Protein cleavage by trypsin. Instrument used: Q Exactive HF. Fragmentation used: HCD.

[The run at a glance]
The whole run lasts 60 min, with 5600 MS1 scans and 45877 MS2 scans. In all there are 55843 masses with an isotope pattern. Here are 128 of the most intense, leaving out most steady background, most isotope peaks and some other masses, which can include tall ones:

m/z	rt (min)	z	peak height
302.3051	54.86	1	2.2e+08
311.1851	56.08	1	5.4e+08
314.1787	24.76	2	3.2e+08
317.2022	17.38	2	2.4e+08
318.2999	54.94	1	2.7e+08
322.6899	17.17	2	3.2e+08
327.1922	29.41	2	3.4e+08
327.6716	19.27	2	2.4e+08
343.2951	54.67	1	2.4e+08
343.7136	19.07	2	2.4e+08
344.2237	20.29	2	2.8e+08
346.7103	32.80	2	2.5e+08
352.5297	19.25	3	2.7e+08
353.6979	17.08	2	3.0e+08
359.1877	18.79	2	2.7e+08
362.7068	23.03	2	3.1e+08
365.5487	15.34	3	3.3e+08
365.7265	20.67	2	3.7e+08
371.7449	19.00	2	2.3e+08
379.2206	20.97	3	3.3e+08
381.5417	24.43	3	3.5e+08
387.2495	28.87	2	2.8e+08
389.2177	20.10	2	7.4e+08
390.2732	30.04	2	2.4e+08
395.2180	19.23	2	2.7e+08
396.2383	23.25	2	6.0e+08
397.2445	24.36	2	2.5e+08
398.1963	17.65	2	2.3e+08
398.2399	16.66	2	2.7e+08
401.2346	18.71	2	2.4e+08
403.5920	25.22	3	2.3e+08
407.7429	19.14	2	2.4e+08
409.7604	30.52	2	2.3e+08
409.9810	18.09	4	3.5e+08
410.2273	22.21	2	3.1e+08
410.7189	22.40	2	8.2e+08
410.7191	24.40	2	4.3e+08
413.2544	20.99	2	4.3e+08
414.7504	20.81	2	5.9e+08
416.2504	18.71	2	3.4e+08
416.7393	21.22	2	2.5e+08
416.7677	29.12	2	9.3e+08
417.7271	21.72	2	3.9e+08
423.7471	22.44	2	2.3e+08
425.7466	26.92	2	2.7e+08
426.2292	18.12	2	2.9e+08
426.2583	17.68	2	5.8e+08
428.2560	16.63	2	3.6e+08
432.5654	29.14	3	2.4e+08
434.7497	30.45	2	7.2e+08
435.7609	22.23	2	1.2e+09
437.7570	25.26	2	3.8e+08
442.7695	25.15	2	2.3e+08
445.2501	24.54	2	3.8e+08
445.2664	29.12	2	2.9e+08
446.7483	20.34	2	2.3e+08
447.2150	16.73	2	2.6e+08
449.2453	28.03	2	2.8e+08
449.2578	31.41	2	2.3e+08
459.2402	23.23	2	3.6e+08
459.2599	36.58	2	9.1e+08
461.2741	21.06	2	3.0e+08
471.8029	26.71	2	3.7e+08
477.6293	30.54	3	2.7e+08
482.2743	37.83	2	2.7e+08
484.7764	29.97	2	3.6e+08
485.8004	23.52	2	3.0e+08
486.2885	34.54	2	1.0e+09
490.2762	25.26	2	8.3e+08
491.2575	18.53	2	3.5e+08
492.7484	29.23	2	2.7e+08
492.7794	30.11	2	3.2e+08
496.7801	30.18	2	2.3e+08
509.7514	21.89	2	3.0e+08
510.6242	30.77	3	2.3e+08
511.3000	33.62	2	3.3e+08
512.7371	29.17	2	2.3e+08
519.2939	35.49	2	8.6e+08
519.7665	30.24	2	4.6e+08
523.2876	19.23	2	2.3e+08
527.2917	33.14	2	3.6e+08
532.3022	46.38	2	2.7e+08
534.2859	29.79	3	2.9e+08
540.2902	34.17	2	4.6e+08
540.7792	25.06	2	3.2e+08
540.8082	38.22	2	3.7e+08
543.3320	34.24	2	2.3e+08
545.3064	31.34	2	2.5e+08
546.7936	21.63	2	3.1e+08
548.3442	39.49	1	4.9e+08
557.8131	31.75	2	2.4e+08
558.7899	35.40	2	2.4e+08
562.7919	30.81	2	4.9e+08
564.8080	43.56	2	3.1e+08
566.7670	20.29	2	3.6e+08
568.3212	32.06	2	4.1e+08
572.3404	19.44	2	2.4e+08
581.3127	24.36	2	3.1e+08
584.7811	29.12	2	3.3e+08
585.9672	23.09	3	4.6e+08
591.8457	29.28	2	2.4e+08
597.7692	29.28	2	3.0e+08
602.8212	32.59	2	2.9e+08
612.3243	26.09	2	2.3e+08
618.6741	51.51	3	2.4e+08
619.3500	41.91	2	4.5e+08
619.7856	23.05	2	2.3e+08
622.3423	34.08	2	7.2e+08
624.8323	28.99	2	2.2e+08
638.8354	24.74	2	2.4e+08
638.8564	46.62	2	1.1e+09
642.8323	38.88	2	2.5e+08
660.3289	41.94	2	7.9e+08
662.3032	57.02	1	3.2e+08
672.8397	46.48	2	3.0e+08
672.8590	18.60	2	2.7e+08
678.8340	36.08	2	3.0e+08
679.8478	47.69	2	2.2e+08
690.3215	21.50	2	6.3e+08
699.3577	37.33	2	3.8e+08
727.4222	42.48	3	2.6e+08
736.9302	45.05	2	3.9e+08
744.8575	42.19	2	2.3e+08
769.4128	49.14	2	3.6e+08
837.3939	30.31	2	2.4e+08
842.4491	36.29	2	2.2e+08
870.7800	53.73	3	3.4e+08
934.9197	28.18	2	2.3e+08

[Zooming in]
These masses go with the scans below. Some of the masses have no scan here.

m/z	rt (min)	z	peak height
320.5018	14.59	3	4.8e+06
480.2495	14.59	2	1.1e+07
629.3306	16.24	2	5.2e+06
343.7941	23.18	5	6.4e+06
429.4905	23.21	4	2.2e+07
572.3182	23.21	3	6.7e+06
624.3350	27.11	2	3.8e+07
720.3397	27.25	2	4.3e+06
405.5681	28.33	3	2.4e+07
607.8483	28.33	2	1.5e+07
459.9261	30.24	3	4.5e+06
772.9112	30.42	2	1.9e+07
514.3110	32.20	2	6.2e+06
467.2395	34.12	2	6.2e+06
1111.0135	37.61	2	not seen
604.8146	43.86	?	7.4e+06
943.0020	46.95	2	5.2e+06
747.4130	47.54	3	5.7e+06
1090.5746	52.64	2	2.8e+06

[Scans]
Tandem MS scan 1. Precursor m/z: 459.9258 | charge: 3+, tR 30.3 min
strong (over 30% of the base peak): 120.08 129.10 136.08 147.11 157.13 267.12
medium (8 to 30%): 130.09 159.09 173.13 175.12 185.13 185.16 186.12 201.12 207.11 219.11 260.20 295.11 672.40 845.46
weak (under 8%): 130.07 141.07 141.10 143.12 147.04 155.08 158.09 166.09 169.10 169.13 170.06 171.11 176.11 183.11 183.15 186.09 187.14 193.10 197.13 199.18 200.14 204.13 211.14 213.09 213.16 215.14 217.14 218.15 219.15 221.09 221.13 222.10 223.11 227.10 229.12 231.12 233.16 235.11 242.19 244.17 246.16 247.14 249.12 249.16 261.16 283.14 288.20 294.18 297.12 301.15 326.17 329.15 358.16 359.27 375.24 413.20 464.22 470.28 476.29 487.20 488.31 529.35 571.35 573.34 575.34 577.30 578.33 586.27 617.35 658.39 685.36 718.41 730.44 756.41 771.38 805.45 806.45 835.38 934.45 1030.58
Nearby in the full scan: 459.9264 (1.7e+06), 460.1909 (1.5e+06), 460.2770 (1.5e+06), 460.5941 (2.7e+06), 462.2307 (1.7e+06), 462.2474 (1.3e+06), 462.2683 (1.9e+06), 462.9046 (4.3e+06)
Peak labels:
147.11: y1 +K
260.20: y2 +L
359.27: y3 +V
488.31: y4 +E
617.35: y5 +E
730.44: y6 +L
845.46: y7 +D
1030.58: y9 +GK
185.13: b2 +AL
129.10: y1-H2O
130.09: y1-NH3
242.19: y2-H2O
157.13: a2
301.15: int GKD
358.16: int DLE
464.22: int YGKD
487.20: int DLEE
136.08: immonium Y
Interpretation: ALYGKDLEEVLK
Reliability: very high, 99%

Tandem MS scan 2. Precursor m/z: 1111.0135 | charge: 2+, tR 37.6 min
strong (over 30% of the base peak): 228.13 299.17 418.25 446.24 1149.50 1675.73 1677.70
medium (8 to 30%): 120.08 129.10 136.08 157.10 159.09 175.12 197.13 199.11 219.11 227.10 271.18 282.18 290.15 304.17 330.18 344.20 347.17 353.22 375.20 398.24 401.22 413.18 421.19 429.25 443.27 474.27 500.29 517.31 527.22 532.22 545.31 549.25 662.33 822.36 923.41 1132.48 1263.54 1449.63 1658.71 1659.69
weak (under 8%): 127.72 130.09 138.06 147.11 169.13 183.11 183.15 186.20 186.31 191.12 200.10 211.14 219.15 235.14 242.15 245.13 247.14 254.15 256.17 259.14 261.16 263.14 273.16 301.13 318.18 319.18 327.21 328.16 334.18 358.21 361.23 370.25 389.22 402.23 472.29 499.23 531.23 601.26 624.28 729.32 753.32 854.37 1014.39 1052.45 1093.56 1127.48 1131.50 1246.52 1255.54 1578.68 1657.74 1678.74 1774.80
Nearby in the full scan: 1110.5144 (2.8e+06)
Peak labels:
147.11: y1 +K
261.16: y2 +N
421.19: y3 +C(+57.02)
549.25: y4 +Q
662.33: y5 +I
822.36: y6 +C(+57.02)
923.41: y7 +T
1052.45: y8 +E
1149.50: y9 +P
1263.54: y10 +N
1449.63: y11 +W
1578.68: y12 +E
1675.73: y13 +P
1774.80: y14 +V
157.10: b2 +GV
228.13: b3 +A
299.17: b4 +A
446.24: b5 +F
545.31: b6 +V
130.09: y1-NH3
532.22: y4-NH3
1131.50: y9-H2O
1132.48: y9-NH3
1246.52: y10-NH3
1658.71: y13-NH3
129.10: a2
271.18: a4
418.25: a5
517.31: a6
169.13: int VP-CO
191.12: int AF-CO
197.13: int VP
199.11: int PE-CO
219.11: int AF
219.15: int FV-CO
227.10: int PE
242.15: int IQ
247.14: int FV
290.15: int AAF
301.13: int WN
318.18: int AFV
344.20: int FVP
389.22: int VAAF
413.18: int PEW
527.22: int PEWN
601.26: int PETC(+57.02)I
624.28: int PEWNP
729.32: int PETC(+57.02)IQ
753.32: int PEWNPE
120.08: immonium F
159.09: immonium W
Interpretation: GVAAFVPEWNPETC(+57.02)IQC(+57.02)NK at M+1
Reliability: very high, 99%

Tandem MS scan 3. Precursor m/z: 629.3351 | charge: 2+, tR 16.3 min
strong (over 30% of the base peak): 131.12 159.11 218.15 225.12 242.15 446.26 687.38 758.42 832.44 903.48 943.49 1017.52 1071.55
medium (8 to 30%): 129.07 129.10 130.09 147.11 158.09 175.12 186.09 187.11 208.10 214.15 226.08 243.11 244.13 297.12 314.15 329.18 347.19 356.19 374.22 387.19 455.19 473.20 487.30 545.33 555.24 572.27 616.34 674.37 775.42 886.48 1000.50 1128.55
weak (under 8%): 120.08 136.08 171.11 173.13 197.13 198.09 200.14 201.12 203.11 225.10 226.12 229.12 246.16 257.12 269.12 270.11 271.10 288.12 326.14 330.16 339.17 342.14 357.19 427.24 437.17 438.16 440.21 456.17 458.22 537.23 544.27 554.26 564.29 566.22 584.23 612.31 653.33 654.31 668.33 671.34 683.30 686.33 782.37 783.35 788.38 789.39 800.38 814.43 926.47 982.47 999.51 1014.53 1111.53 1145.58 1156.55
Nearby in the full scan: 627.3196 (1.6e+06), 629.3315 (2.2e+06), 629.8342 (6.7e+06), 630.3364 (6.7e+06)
Peak labels:
175.12: y1 +R
246.16: y2 +A
374.22: y3 +Q
487.30: y4 +I
616.34: y5 +E
687.38: y6 +A
758.42: y7 +A
886.48: y8 +Q
943.49: y9 +G
1014.53: y10 +A
1071.55: y11 +G
187.11: b2 +SV
244.13: b3 +G
158.09: y1-NH3
357.19: y3-NH3
926.47: y9-NH3
554.26: b7-NH3
159.11: a2
186.09: int GAG
257.12: int AGQ
314.15: int GAGQ
Interpretation: SVGAGQAAEIQAR
Reliability: high, 90%

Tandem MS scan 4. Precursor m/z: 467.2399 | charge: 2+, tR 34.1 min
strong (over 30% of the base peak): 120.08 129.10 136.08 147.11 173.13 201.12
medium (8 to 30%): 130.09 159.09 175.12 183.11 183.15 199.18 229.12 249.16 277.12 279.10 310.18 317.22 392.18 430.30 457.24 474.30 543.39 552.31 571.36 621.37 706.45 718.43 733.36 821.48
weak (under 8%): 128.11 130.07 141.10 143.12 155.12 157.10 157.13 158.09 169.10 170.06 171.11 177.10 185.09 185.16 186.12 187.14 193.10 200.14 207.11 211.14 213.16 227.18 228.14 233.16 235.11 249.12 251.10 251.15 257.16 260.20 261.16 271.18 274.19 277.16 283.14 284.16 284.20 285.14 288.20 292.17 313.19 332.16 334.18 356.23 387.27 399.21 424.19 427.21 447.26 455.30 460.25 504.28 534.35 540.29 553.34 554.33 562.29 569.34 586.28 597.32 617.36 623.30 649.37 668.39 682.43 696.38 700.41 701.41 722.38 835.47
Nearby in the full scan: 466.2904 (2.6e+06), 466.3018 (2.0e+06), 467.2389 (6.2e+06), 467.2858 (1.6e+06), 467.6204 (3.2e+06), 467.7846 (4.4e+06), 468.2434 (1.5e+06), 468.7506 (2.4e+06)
Peak labels:
147.11: y1 +K
310.18: y2 +Y
457.24: y3 +F
586.28: y4 +E
733.36: y5 +F
201.12: b2 +SI
129.10: y1-H2O
130.09: y1-NH3
292.17: y2-H2O
285.14: y4-NH3 2+
183.11: b2-H2O
173.13: a2
424.19: int FEF
120.08: immonium F
136.08: immonium Y
Interpretation: SIFEFYK
Reliability: very high, 99%

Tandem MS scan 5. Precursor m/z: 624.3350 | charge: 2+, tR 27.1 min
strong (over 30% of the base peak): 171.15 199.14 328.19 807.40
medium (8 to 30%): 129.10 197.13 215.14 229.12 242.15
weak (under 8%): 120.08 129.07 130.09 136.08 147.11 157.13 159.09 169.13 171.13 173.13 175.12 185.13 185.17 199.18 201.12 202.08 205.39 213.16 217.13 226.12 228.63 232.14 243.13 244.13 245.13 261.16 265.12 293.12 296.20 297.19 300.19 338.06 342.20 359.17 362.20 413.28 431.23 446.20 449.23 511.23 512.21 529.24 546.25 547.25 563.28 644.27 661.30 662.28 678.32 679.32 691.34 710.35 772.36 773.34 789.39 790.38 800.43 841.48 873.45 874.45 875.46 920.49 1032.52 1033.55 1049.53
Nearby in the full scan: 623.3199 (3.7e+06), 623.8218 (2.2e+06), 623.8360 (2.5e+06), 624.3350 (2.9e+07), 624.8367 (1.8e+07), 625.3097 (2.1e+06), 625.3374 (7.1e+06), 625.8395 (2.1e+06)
Peak labels:
147.11: y1 +K
261.16: y2 +N
362.20: y3 +T
449.23: y4 +S
563.28: y5 +N
710.35: y6 +F
807.40: y7 +P
920.49: y8 +I
1049.53: y9 +E
199.14: b2 +VV
328.19: b3 +E
129.10: y1-H2O
130.09: y1-NH3
244.13: y2-NH3
431.23: y4-H2O
546.25: y5-NH3
789.39: y7-H2O
790.38: y7-NH3
171.15: a2
300.19: a3
201.12: int VE-CO
202.08: int NS
215.14: int EI-CO
217.13: int PF-CO
229.12: int VE
243.13: int EI
245.13: int PF
342.20: int VEI
359.17: int PFN
446.20: int PFNS
547.25: int PFNST
661.30: int PFNSTN
120.08: immonium F
Interpretation: VVEIPFNSTNK
Reliability: very high, 99%

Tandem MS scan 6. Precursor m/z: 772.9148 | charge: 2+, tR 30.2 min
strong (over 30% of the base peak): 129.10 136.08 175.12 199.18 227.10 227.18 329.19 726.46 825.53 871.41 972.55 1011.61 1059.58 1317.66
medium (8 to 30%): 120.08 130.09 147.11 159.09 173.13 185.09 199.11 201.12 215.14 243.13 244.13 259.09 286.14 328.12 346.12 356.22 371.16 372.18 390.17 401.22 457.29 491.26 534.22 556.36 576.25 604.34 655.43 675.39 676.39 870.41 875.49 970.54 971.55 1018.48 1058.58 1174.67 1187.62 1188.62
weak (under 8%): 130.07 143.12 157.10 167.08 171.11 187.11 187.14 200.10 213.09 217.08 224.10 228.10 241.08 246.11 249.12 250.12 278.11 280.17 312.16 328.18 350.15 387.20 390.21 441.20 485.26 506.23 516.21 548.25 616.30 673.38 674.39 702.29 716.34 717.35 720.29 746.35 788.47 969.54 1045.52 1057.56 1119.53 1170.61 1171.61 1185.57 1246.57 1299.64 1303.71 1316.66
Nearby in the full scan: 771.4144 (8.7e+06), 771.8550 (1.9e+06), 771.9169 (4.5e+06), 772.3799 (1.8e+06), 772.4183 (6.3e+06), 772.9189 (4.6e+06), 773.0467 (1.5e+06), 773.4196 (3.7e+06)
Peak labels:
175.12: y1 +R
329.19: y3 +PG
457.29: y4 +K
556.36: y5 +V
655.43: y6 +V
726.46: y7 +A
825.53: y8 +V
1011.61: y9 +W
1174.67: y10 +Y
1303.71: y11 +E
371.16: b4
534.22: b5 +Y
720.29: b6 +W
224.10: b3-H2O
516.21: b5-H2O
702.29: b6-H2O
506.23: a5
390.17: int PEY
576.25: int PEYW
136.08: immonium Y
159.09: immonium W
Interpretation: GSPEYWVAVVKPGR
Reliability: very high, 99%

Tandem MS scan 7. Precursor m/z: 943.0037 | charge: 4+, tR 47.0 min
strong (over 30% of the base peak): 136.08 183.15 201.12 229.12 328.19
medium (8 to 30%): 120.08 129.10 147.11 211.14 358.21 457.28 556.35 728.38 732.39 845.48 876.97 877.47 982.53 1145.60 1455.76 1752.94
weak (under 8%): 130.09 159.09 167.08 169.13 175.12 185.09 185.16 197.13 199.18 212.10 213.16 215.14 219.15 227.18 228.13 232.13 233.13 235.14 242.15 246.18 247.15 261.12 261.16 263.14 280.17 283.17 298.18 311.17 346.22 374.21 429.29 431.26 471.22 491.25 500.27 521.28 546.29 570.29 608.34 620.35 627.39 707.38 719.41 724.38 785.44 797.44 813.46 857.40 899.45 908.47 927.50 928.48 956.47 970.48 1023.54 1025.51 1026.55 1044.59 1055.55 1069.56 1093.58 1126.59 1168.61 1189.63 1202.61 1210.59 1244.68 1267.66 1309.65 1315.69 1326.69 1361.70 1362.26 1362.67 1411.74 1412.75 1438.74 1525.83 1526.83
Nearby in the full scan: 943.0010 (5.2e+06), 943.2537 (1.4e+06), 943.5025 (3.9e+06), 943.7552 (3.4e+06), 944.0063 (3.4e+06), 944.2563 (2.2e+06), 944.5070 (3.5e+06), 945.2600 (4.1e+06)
Peak labels:
147.11: y1 +K
246.18: y2 +V
431.26: y4 +NA
546.29: y5 +D
732.39: y7 +SV
845.48: y8 +L
982.53: y9 +H
1145.60: y10 +Y
1244.68: y11 +V
1455.76: y13 +PN
728.38: y13 2+
1752.94: y16 +PSL
876.97: y16 2+
1126.59: y20 2+
1361.70: y25 2+
229.12: b2 +DL
328.19: b3 +V
491.25: b4 +Y
129.10: y1-H2O
130.09: y1-NH3
1438.74: y13-NH3
570.29: b5-H2O
201.12: a2
167.08: int PS-H2O
183.15: int PI-CO
185.09: int PS
185.16: int LV-CO
211.14: int PI
212.10: int PN
213.16: int LV
219.15: int FV-CO
228.13: int VAG
233.13: int YP-CO
235.14: int VY-CO
247.15: int FV
261.12: int YP
261.16: int IF
263.14: int VY
280.17: int IPS-H2O
298.18: int IPS
311.17: int PNV
346.22: int FVV
358.21: int PIF
374.21: int YPI
457.28: int PIFV
500.27: int KEEI
521.28: int YPIF
556.35: int PIFVV
608.34: int PSLPNV
627.39: int PIFVVA
724.38: int PNVYHL
120.08: immonium F
136.08: immonium Y
877.47: y16 2+ M+1
Interpretation: DLVYPIFVVAGENVKEEIPSLPNVYHLSVDNAVK at M+1
Reliability: moderate, 75%
Alternative assignments: DLVYPIFVVAGEN(+0.98)VKEEIPSLPNVYHLSVDNAVK (very low, 10%)

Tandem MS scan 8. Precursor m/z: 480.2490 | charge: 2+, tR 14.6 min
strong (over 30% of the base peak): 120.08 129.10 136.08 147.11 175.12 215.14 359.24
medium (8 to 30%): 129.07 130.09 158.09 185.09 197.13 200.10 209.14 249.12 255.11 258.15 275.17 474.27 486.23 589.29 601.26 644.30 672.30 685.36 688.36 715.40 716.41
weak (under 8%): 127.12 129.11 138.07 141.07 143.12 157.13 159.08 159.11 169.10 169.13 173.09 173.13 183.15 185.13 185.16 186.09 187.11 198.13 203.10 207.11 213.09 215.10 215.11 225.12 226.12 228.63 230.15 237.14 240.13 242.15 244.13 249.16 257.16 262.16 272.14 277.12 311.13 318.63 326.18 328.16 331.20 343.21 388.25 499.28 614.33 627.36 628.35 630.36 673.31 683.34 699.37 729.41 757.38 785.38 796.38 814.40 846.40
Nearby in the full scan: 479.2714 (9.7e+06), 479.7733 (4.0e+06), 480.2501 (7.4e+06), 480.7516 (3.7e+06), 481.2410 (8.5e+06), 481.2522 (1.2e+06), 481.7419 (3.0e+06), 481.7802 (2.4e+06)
Peak labels:
175.12: y1 +R
359.24: y3 +AL
474.27: y4 +D
589.29: y5 +D
688.36: y6 +V
272.14: b2 +DR
486.23: b4 +VD
601.26: b5 +D
672.30: b6 +A
785.38: b7 +L
158.09: y1-NH3
255.11: b2-NH3
343.21: a3
644.30: a6
757.38: a7
129.11: immonium R
Interpretation: DRVDDALR
Reliability: very high, 99%

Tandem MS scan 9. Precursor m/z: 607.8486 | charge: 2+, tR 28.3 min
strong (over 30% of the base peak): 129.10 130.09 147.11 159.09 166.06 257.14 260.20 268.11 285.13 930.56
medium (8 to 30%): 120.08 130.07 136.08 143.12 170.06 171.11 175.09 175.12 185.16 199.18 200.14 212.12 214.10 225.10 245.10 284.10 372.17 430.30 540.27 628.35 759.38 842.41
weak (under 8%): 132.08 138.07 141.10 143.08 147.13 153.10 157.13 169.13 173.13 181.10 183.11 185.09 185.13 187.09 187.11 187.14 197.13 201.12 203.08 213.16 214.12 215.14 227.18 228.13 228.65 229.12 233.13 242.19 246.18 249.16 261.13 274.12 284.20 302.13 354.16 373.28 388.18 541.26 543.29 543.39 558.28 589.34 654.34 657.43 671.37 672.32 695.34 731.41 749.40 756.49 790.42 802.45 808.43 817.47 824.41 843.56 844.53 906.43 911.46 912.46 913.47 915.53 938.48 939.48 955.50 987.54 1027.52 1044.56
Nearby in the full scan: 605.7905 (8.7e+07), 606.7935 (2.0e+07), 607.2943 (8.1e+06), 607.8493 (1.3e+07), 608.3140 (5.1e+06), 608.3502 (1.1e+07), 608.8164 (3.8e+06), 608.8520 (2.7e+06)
Peak labels:
147.11: y1 +K
260.20: y2 +L
373.28: y3 +I
430.30: y4 +G
543.39: y5 +L
657.43: y6 +N
756.49: y7 +V
930.56: y9 +SS
285.13: b2 +FH
372.17: b3 +S
842.41: b8
955.50: b9 +I
129.10: y1-H2O
130.09: y1-NH3
242.19: y2-H2O
354.16: b3-H2O
824.41: b8-H2O
938.48: b9-NH3
257.14: a2
284.20: int LGI
388.18: int SSVN
120.08: immonium F
Interpretation: FHSSVNLGILK
Reliability: very high, 99%

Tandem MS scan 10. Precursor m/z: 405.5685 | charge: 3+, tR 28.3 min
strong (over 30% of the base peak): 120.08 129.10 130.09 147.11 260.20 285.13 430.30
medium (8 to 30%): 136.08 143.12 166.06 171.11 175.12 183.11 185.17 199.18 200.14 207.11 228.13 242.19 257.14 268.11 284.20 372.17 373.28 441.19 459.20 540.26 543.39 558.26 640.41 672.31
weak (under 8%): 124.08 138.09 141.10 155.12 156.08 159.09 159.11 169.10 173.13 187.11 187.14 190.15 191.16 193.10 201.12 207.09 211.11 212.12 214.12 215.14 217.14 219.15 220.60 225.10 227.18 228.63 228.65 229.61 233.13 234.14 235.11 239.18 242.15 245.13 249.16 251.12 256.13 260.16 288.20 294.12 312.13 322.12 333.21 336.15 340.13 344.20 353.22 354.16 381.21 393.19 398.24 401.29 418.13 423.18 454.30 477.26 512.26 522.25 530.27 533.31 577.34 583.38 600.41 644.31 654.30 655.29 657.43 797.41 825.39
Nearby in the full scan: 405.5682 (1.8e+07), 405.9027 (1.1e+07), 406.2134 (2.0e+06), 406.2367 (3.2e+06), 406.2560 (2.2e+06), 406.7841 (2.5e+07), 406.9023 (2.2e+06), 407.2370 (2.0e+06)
The same neutral mass as scan 9, at another charge and at about the same time. Shared peaks include that scan's b2, b3, y1, y2, y3, y4, y5 and y6.
Peak labels:
147.11: y1 +K
260.20: y2 +L
373.28: y3 +I
187.14: y3 2+
430.30: y4 +G
543.39: y5 +L
657.43: y6 +N
285.13: b2 +FH
372.17: b3 +S
459.20: b4 +S
558.26: b5 +V
672.31: b6 +N
129.10: y1-H2O
130.09: y1-NH3
242.19: y2-H2O
640.41: y6-NH3
354.16: b3-H2O
441.19: b4-H2O
540.26: b5-H2O
654.30: b6-H2O
825.39: b8-NH3
257.14: a2
530.27: a5
143.12: int LG-CO
159.11: int SV-CO
169.10: int SV-H2O
171.11: int LG
187.11: int SV
199.18: int IL-CO
200.14: int NL-CO
207.09: int HS-H2O
214.12: int VN
225.10: int HS
227.18: int IL
228.13: int NL
284.20: int LGI
294.12: int HSS-H2O
312.13: int HSS
398.24: int NLGI
120.08: immonium F
Interpretation: FHSSVNLGILK
Reliability: very high, 99%

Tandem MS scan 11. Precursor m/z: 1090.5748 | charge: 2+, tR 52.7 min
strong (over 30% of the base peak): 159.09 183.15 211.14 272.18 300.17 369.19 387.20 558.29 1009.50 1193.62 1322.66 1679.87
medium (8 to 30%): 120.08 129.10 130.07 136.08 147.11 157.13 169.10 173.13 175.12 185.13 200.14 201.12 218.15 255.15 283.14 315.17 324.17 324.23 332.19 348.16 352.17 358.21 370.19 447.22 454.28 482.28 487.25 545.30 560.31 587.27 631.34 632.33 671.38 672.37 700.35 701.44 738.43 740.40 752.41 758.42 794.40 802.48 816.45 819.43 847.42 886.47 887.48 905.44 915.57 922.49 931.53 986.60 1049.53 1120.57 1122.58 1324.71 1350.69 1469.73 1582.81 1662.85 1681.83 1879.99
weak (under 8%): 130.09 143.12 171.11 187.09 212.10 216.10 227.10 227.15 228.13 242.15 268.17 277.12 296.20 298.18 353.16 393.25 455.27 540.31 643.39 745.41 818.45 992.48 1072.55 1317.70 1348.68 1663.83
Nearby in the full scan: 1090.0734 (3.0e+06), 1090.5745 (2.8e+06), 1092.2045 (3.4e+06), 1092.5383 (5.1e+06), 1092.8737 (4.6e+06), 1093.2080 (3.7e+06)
Peak labels:
147.11: y1 +K
218.15: y2 +A
332.19: y3 +N
447.22: y4 +D
560.31: y5 +L
631.34: y6 +A
794.40: y7 +Y
1009.50: y9 +SQ
1122.58: y10 +I
1193.62: y11 +A
1322.66: y12 +E
1469.73: y13 +F
1582.81: y14 +L
1679.87: y15 +P
1879.99: y17 +SL
300.17: b2 +WL
387.20: b3 +S
129.10: y1-H2O
130.09: y1-NH3
201.12: y2-NH3
315.17: y3-NH3
905.44: y8-NH3
992.48: y9-NH3
1662.85: y15-NH3
369.19: b3-H2O
482.28: b4-H2O
272.18: a2
157.13: int AI-CO
183.15: int LP-CO
185.13: int AI
211.14: int LP
216.10: int SQ
277.12: int FE
298.18: int SLP
324.23: int LPL
348.16: int FEA
358.21: int PLF
558.29: int PLFEA
671.38: int PLFEAI
120.08: immonium F
136.08: immonium Y
159.09: immonium W
Interpretation: WLSLPLFEAISQYALDNAK at M+1
Reliability: very high, 99%

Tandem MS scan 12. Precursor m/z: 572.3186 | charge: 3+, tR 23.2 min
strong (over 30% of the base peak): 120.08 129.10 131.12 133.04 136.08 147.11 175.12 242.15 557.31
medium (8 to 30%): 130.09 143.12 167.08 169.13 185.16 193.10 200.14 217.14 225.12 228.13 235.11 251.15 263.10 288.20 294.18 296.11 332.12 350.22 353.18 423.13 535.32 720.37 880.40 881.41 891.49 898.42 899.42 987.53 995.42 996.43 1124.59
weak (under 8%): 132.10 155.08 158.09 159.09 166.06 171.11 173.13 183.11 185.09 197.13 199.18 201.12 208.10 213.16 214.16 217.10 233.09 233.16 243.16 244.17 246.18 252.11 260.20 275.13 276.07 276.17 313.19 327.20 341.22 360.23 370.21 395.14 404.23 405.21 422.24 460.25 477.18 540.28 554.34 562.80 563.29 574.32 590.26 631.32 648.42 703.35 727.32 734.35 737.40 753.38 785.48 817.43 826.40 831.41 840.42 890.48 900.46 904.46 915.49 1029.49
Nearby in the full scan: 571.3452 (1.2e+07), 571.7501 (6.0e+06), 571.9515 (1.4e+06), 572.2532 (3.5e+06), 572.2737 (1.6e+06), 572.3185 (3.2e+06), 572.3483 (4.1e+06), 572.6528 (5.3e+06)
Peak labels:
147.11: y1 +K
294.18: y2 +F
422.24: y3 +Q
535.32: y4 +L
648.42: y5 +L
987.53: y8 +SDH
1124.59: y9 +H
562.80: y9 2+
631.32: y10 2+ +H
737.40: y12 2+ +VI
242.15: b2 +LQ
341.22: b3 +V
129.10: y1-H2O
130.09: y1-NH3
276.17: y2-H2O
404.23: y3-H2O
405.21: y3-NH3
225.12: b2-NH3
214.16: a2
350.22: int VIH
477.18: int HHSD
120.08: immonium F
Interpretation: LQVIHHSDHLLQFK
Reliability: very high, 99%

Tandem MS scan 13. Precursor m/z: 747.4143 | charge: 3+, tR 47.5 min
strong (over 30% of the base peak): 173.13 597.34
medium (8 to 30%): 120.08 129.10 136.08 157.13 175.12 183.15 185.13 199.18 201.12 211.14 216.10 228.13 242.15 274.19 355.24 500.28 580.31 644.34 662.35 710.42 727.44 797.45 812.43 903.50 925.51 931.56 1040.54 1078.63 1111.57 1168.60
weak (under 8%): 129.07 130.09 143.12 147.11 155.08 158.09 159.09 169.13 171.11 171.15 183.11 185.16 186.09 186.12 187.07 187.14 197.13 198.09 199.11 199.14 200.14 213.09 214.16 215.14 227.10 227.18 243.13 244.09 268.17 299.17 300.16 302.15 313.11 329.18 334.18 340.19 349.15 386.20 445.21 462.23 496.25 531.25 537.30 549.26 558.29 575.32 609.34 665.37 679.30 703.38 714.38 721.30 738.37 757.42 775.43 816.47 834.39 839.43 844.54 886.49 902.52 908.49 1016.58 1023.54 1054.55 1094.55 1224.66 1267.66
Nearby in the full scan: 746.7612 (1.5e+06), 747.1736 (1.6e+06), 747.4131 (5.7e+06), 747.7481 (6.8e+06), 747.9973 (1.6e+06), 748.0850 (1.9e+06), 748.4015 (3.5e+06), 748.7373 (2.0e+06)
Peak labels:
175.12: y1 +R
274.19: y2 +V
500.28: y4 +PE
597.34: y5 +P
299.17: y5 2+
710.42: y6 +L
797.45: y7 +S
925.51: y8 +Q
1040.54: y9 +D
1111.57: y10 +A
1224.66: y11 +L
201.12: b2 +TV
329.18: b3 +Q
386.20: b4 +G
549.26: b5 +Y
662.35: b6 +L
775.43: b7 +I
903.50: b8 +Q
1016.58: b9 +I
158.09: y1-NH3
580.31: y5-NH3
908.49: y8-NH3
1094.55: y10-NH3
183.11: b2-H2O
531.25: b5-H2O
644.34: b6-H2O
757.42: b7-H2O
173.13: a2
157.13: int LA-CO
183.15: int LP-CO
185.13: int LA
186.09: int QG
187.07: int AD
198.09: int QS-H2O
199.11: int PE-CO
199.18: int LI-CO
200.14: int VQ-CO
211.14: int LP
214.16: int IQ-CO
216.10: int QS
227.10: int PE
227.18: int LI
228.13: int VQ
242.15: int IQ
244.09: int DQ
300.16: int LAD
334.18: int GYL
349.15: int QGY
355.24: int LIQ
462.23: int QGYL
136.08: immonium Y
Interpretation: TVQGYLIQILADQSLPPEVR
Reliability: very high, 99%

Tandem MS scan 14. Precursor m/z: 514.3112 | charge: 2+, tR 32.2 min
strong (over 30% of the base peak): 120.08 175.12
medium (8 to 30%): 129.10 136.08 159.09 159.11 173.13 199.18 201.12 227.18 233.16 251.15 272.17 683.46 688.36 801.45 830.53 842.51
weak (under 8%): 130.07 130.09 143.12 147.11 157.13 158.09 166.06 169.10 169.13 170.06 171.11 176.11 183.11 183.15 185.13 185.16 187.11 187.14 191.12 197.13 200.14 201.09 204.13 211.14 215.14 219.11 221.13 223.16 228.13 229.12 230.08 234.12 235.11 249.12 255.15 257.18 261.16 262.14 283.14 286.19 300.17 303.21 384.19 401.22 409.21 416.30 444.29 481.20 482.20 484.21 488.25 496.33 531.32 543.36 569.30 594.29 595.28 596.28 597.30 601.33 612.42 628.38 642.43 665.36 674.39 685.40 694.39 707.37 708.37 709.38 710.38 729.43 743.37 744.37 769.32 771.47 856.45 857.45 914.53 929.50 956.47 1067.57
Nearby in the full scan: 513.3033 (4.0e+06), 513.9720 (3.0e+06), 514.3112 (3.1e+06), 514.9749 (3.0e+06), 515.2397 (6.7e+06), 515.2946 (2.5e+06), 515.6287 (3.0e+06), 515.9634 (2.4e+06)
Peak labels:
175.12: y1 +R
401.22: y3 +PE
488.25: y4 +S
601.33: y5 +L
688.36: y6 +S
801.45: y7 +L
914.53: y8 +L
227.18: b2 +LL
158.09: y1-NH3
384.19: y3-NH3
199.18: a2
Interpretation: LLLSLSPER
Reliability: very high, 98%
Looks chimeric with: LHDDLIFAVPLKR [z=3] - b2 251.15, y2 303.21, y3 416.30, b4 481.20, b5 594.29, y5 612.42, y6 683.46, b6 707.37, y7 830.53

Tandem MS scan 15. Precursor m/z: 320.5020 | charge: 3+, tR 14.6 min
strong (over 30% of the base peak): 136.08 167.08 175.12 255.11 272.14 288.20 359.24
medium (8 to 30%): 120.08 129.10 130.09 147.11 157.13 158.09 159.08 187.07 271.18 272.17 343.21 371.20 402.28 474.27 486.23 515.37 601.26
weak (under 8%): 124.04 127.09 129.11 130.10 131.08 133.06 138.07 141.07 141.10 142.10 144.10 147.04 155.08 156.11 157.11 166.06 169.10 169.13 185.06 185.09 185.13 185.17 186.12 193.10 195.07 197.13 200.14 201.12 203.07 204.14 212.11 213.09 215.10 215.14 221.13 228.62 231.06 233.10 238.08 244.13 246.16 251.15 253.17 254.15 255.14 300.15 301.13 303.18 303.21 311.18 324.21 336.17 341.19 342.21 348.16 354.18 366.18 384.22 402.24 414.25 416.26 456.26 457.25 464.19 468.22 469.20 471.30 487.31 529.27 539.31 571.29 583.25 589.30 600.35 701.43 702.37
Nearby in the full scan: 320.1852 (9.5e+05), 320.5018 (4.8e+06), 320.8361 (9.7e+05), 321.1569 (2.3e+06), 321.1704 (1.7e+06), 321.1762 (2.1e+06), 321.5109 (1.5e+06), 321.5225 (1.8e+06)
Same neutral mass as scan 8, at another charge and at about the same time. The peaks in common include that scan's b2, b4, b5, y1, y3, y4 and y5.
Peak labels:
175.12: y1 +R
288.20: y2 +L
359.24: y3 +A
474.27: y4 +D
589.30: y5 +D
272.14: b2 +DR
371.20: b3 +V
486.23: b4 +D
601.26: b5 +D
157.11: y1-H2O
158.09: y1-NH3
271.18: y2-NH3
342.21: y3-NH3
456.26: y4-H2O
571.29: y5-H2O
336.17: y6-NH3 2+
255.11: b2-NH3
354.18: b3-NH3
468.22: b4-H2O
469.20: b4-NH3
583.25: b5-H2O
343.21: a3
157.13: int AL-CO
159.08: int DA-CO
185.13: int AL
187.07: int DA
203.07: int DD-CO
215.10: int VD
231.06: int DD
300.15: int DAL
129.11: immonium R
Interpretation: DRVDDALR
Reliability: very high, 99%

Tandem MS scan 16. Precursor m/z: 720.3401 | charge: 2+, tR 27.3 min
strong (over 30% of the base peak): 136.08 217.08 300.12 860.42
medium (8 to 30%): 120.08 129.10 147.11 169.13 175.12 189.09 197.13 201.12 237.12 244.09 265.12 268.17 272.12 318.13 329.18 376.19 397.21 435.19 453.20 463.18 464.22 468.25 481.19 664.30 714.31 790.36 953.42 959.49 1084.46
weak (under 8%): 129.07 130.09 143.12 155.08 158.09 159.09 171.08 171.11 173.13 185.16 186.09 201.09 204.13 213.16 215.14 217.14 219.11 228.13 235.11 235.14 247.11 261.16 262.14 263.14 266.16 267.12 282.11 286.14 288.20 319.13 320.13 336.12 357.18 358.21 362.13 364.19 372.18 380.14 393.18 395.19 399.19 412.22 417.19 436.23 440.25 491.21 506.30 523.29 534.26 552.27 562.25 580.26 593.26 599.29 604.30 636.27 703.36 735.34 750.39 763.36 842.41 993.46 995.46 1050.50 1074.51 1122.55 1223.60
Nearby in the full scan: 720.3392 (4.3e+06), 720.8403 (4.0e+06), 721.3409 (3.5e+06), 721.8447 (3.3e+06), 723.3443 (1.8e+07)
Peak labels:
147.11: y1 +K
262.14: y2 +D
393.18: y3 +M
464.22: y4 +A
593.26: y5 +E
664.30: y6 +A
763.36: y7 +V
860.42: y8 +P
959.49: y9 +V
1122.55: y10 +Y
1223.60: y11 +T
217.08: b2 +TD
318.13: b3 +T
481.19: b4 +Y
580.26: b5 +V
129.10: y1-H2O
130.09: y1-NH3
842.41: y8-H2O
300.12: b3-H2O
463.18: b4-H2O
562.25: b5-H2O
189.09: a2
453.20: a4
552.27: a5
143.12: int VA-CO
169.13: int VP-CO
171.11: int VA
197.13: int VP
201.09: int AE
235.14: int YV-CO
237.12: int TY-CO
247.11: int TY-H2O
263.14: int YV
265.12: int TY
268.17: int PVA
272.12: int AEA
362.13: int DTY-H2O
380.14: int DTY
397.21: int PVAE
468.25: int PVAEA
599.29: int PVAEAM
136.08: immonium Y
Interpretation: TDTYVPVAEAMDK
Reliability: very high, 99%

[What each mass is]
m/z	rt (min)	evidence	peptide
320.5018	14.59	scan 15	DRVDDALR
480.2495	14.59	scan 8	DRVDDALR
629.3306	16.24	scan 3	SVGAGQAAEIQAR
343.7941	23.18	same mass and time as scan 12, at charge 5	LQVIHHSDHLLQFK
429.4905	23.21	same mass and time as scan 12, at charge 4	LQVIHHSDHLLQFK
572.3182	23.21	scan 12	LQVIHHSDHLLQFK
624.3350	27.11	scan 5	VVEIPFNSTNK
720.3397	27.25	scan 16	TDTYVPVAEAMDK
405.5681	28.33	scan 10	FHSSVNLGILK
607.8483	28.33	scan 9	FHSSVNLGILK
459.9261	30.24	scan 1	ALYGKDLEEVLK
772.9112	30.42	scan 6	GSPEYWVAVVKPGR
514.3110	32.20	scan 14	LLLSLSPER
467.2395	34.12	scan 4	SIFEFYK
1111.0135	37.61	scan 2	GVAAFVPEWNPETC(+57.02)IQC(+57.02)NK at M+1
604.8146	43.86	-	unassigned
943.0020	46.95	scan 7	DLVYPIFVVAGENVKEEIPSLPNVYHLSVDNAVK at M+1 (uncertain)
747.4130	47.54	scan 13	TVQGYLIQILADQSLPPEVR
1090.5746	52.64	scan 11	WLSLPLFEAISQYALDNAK at M+1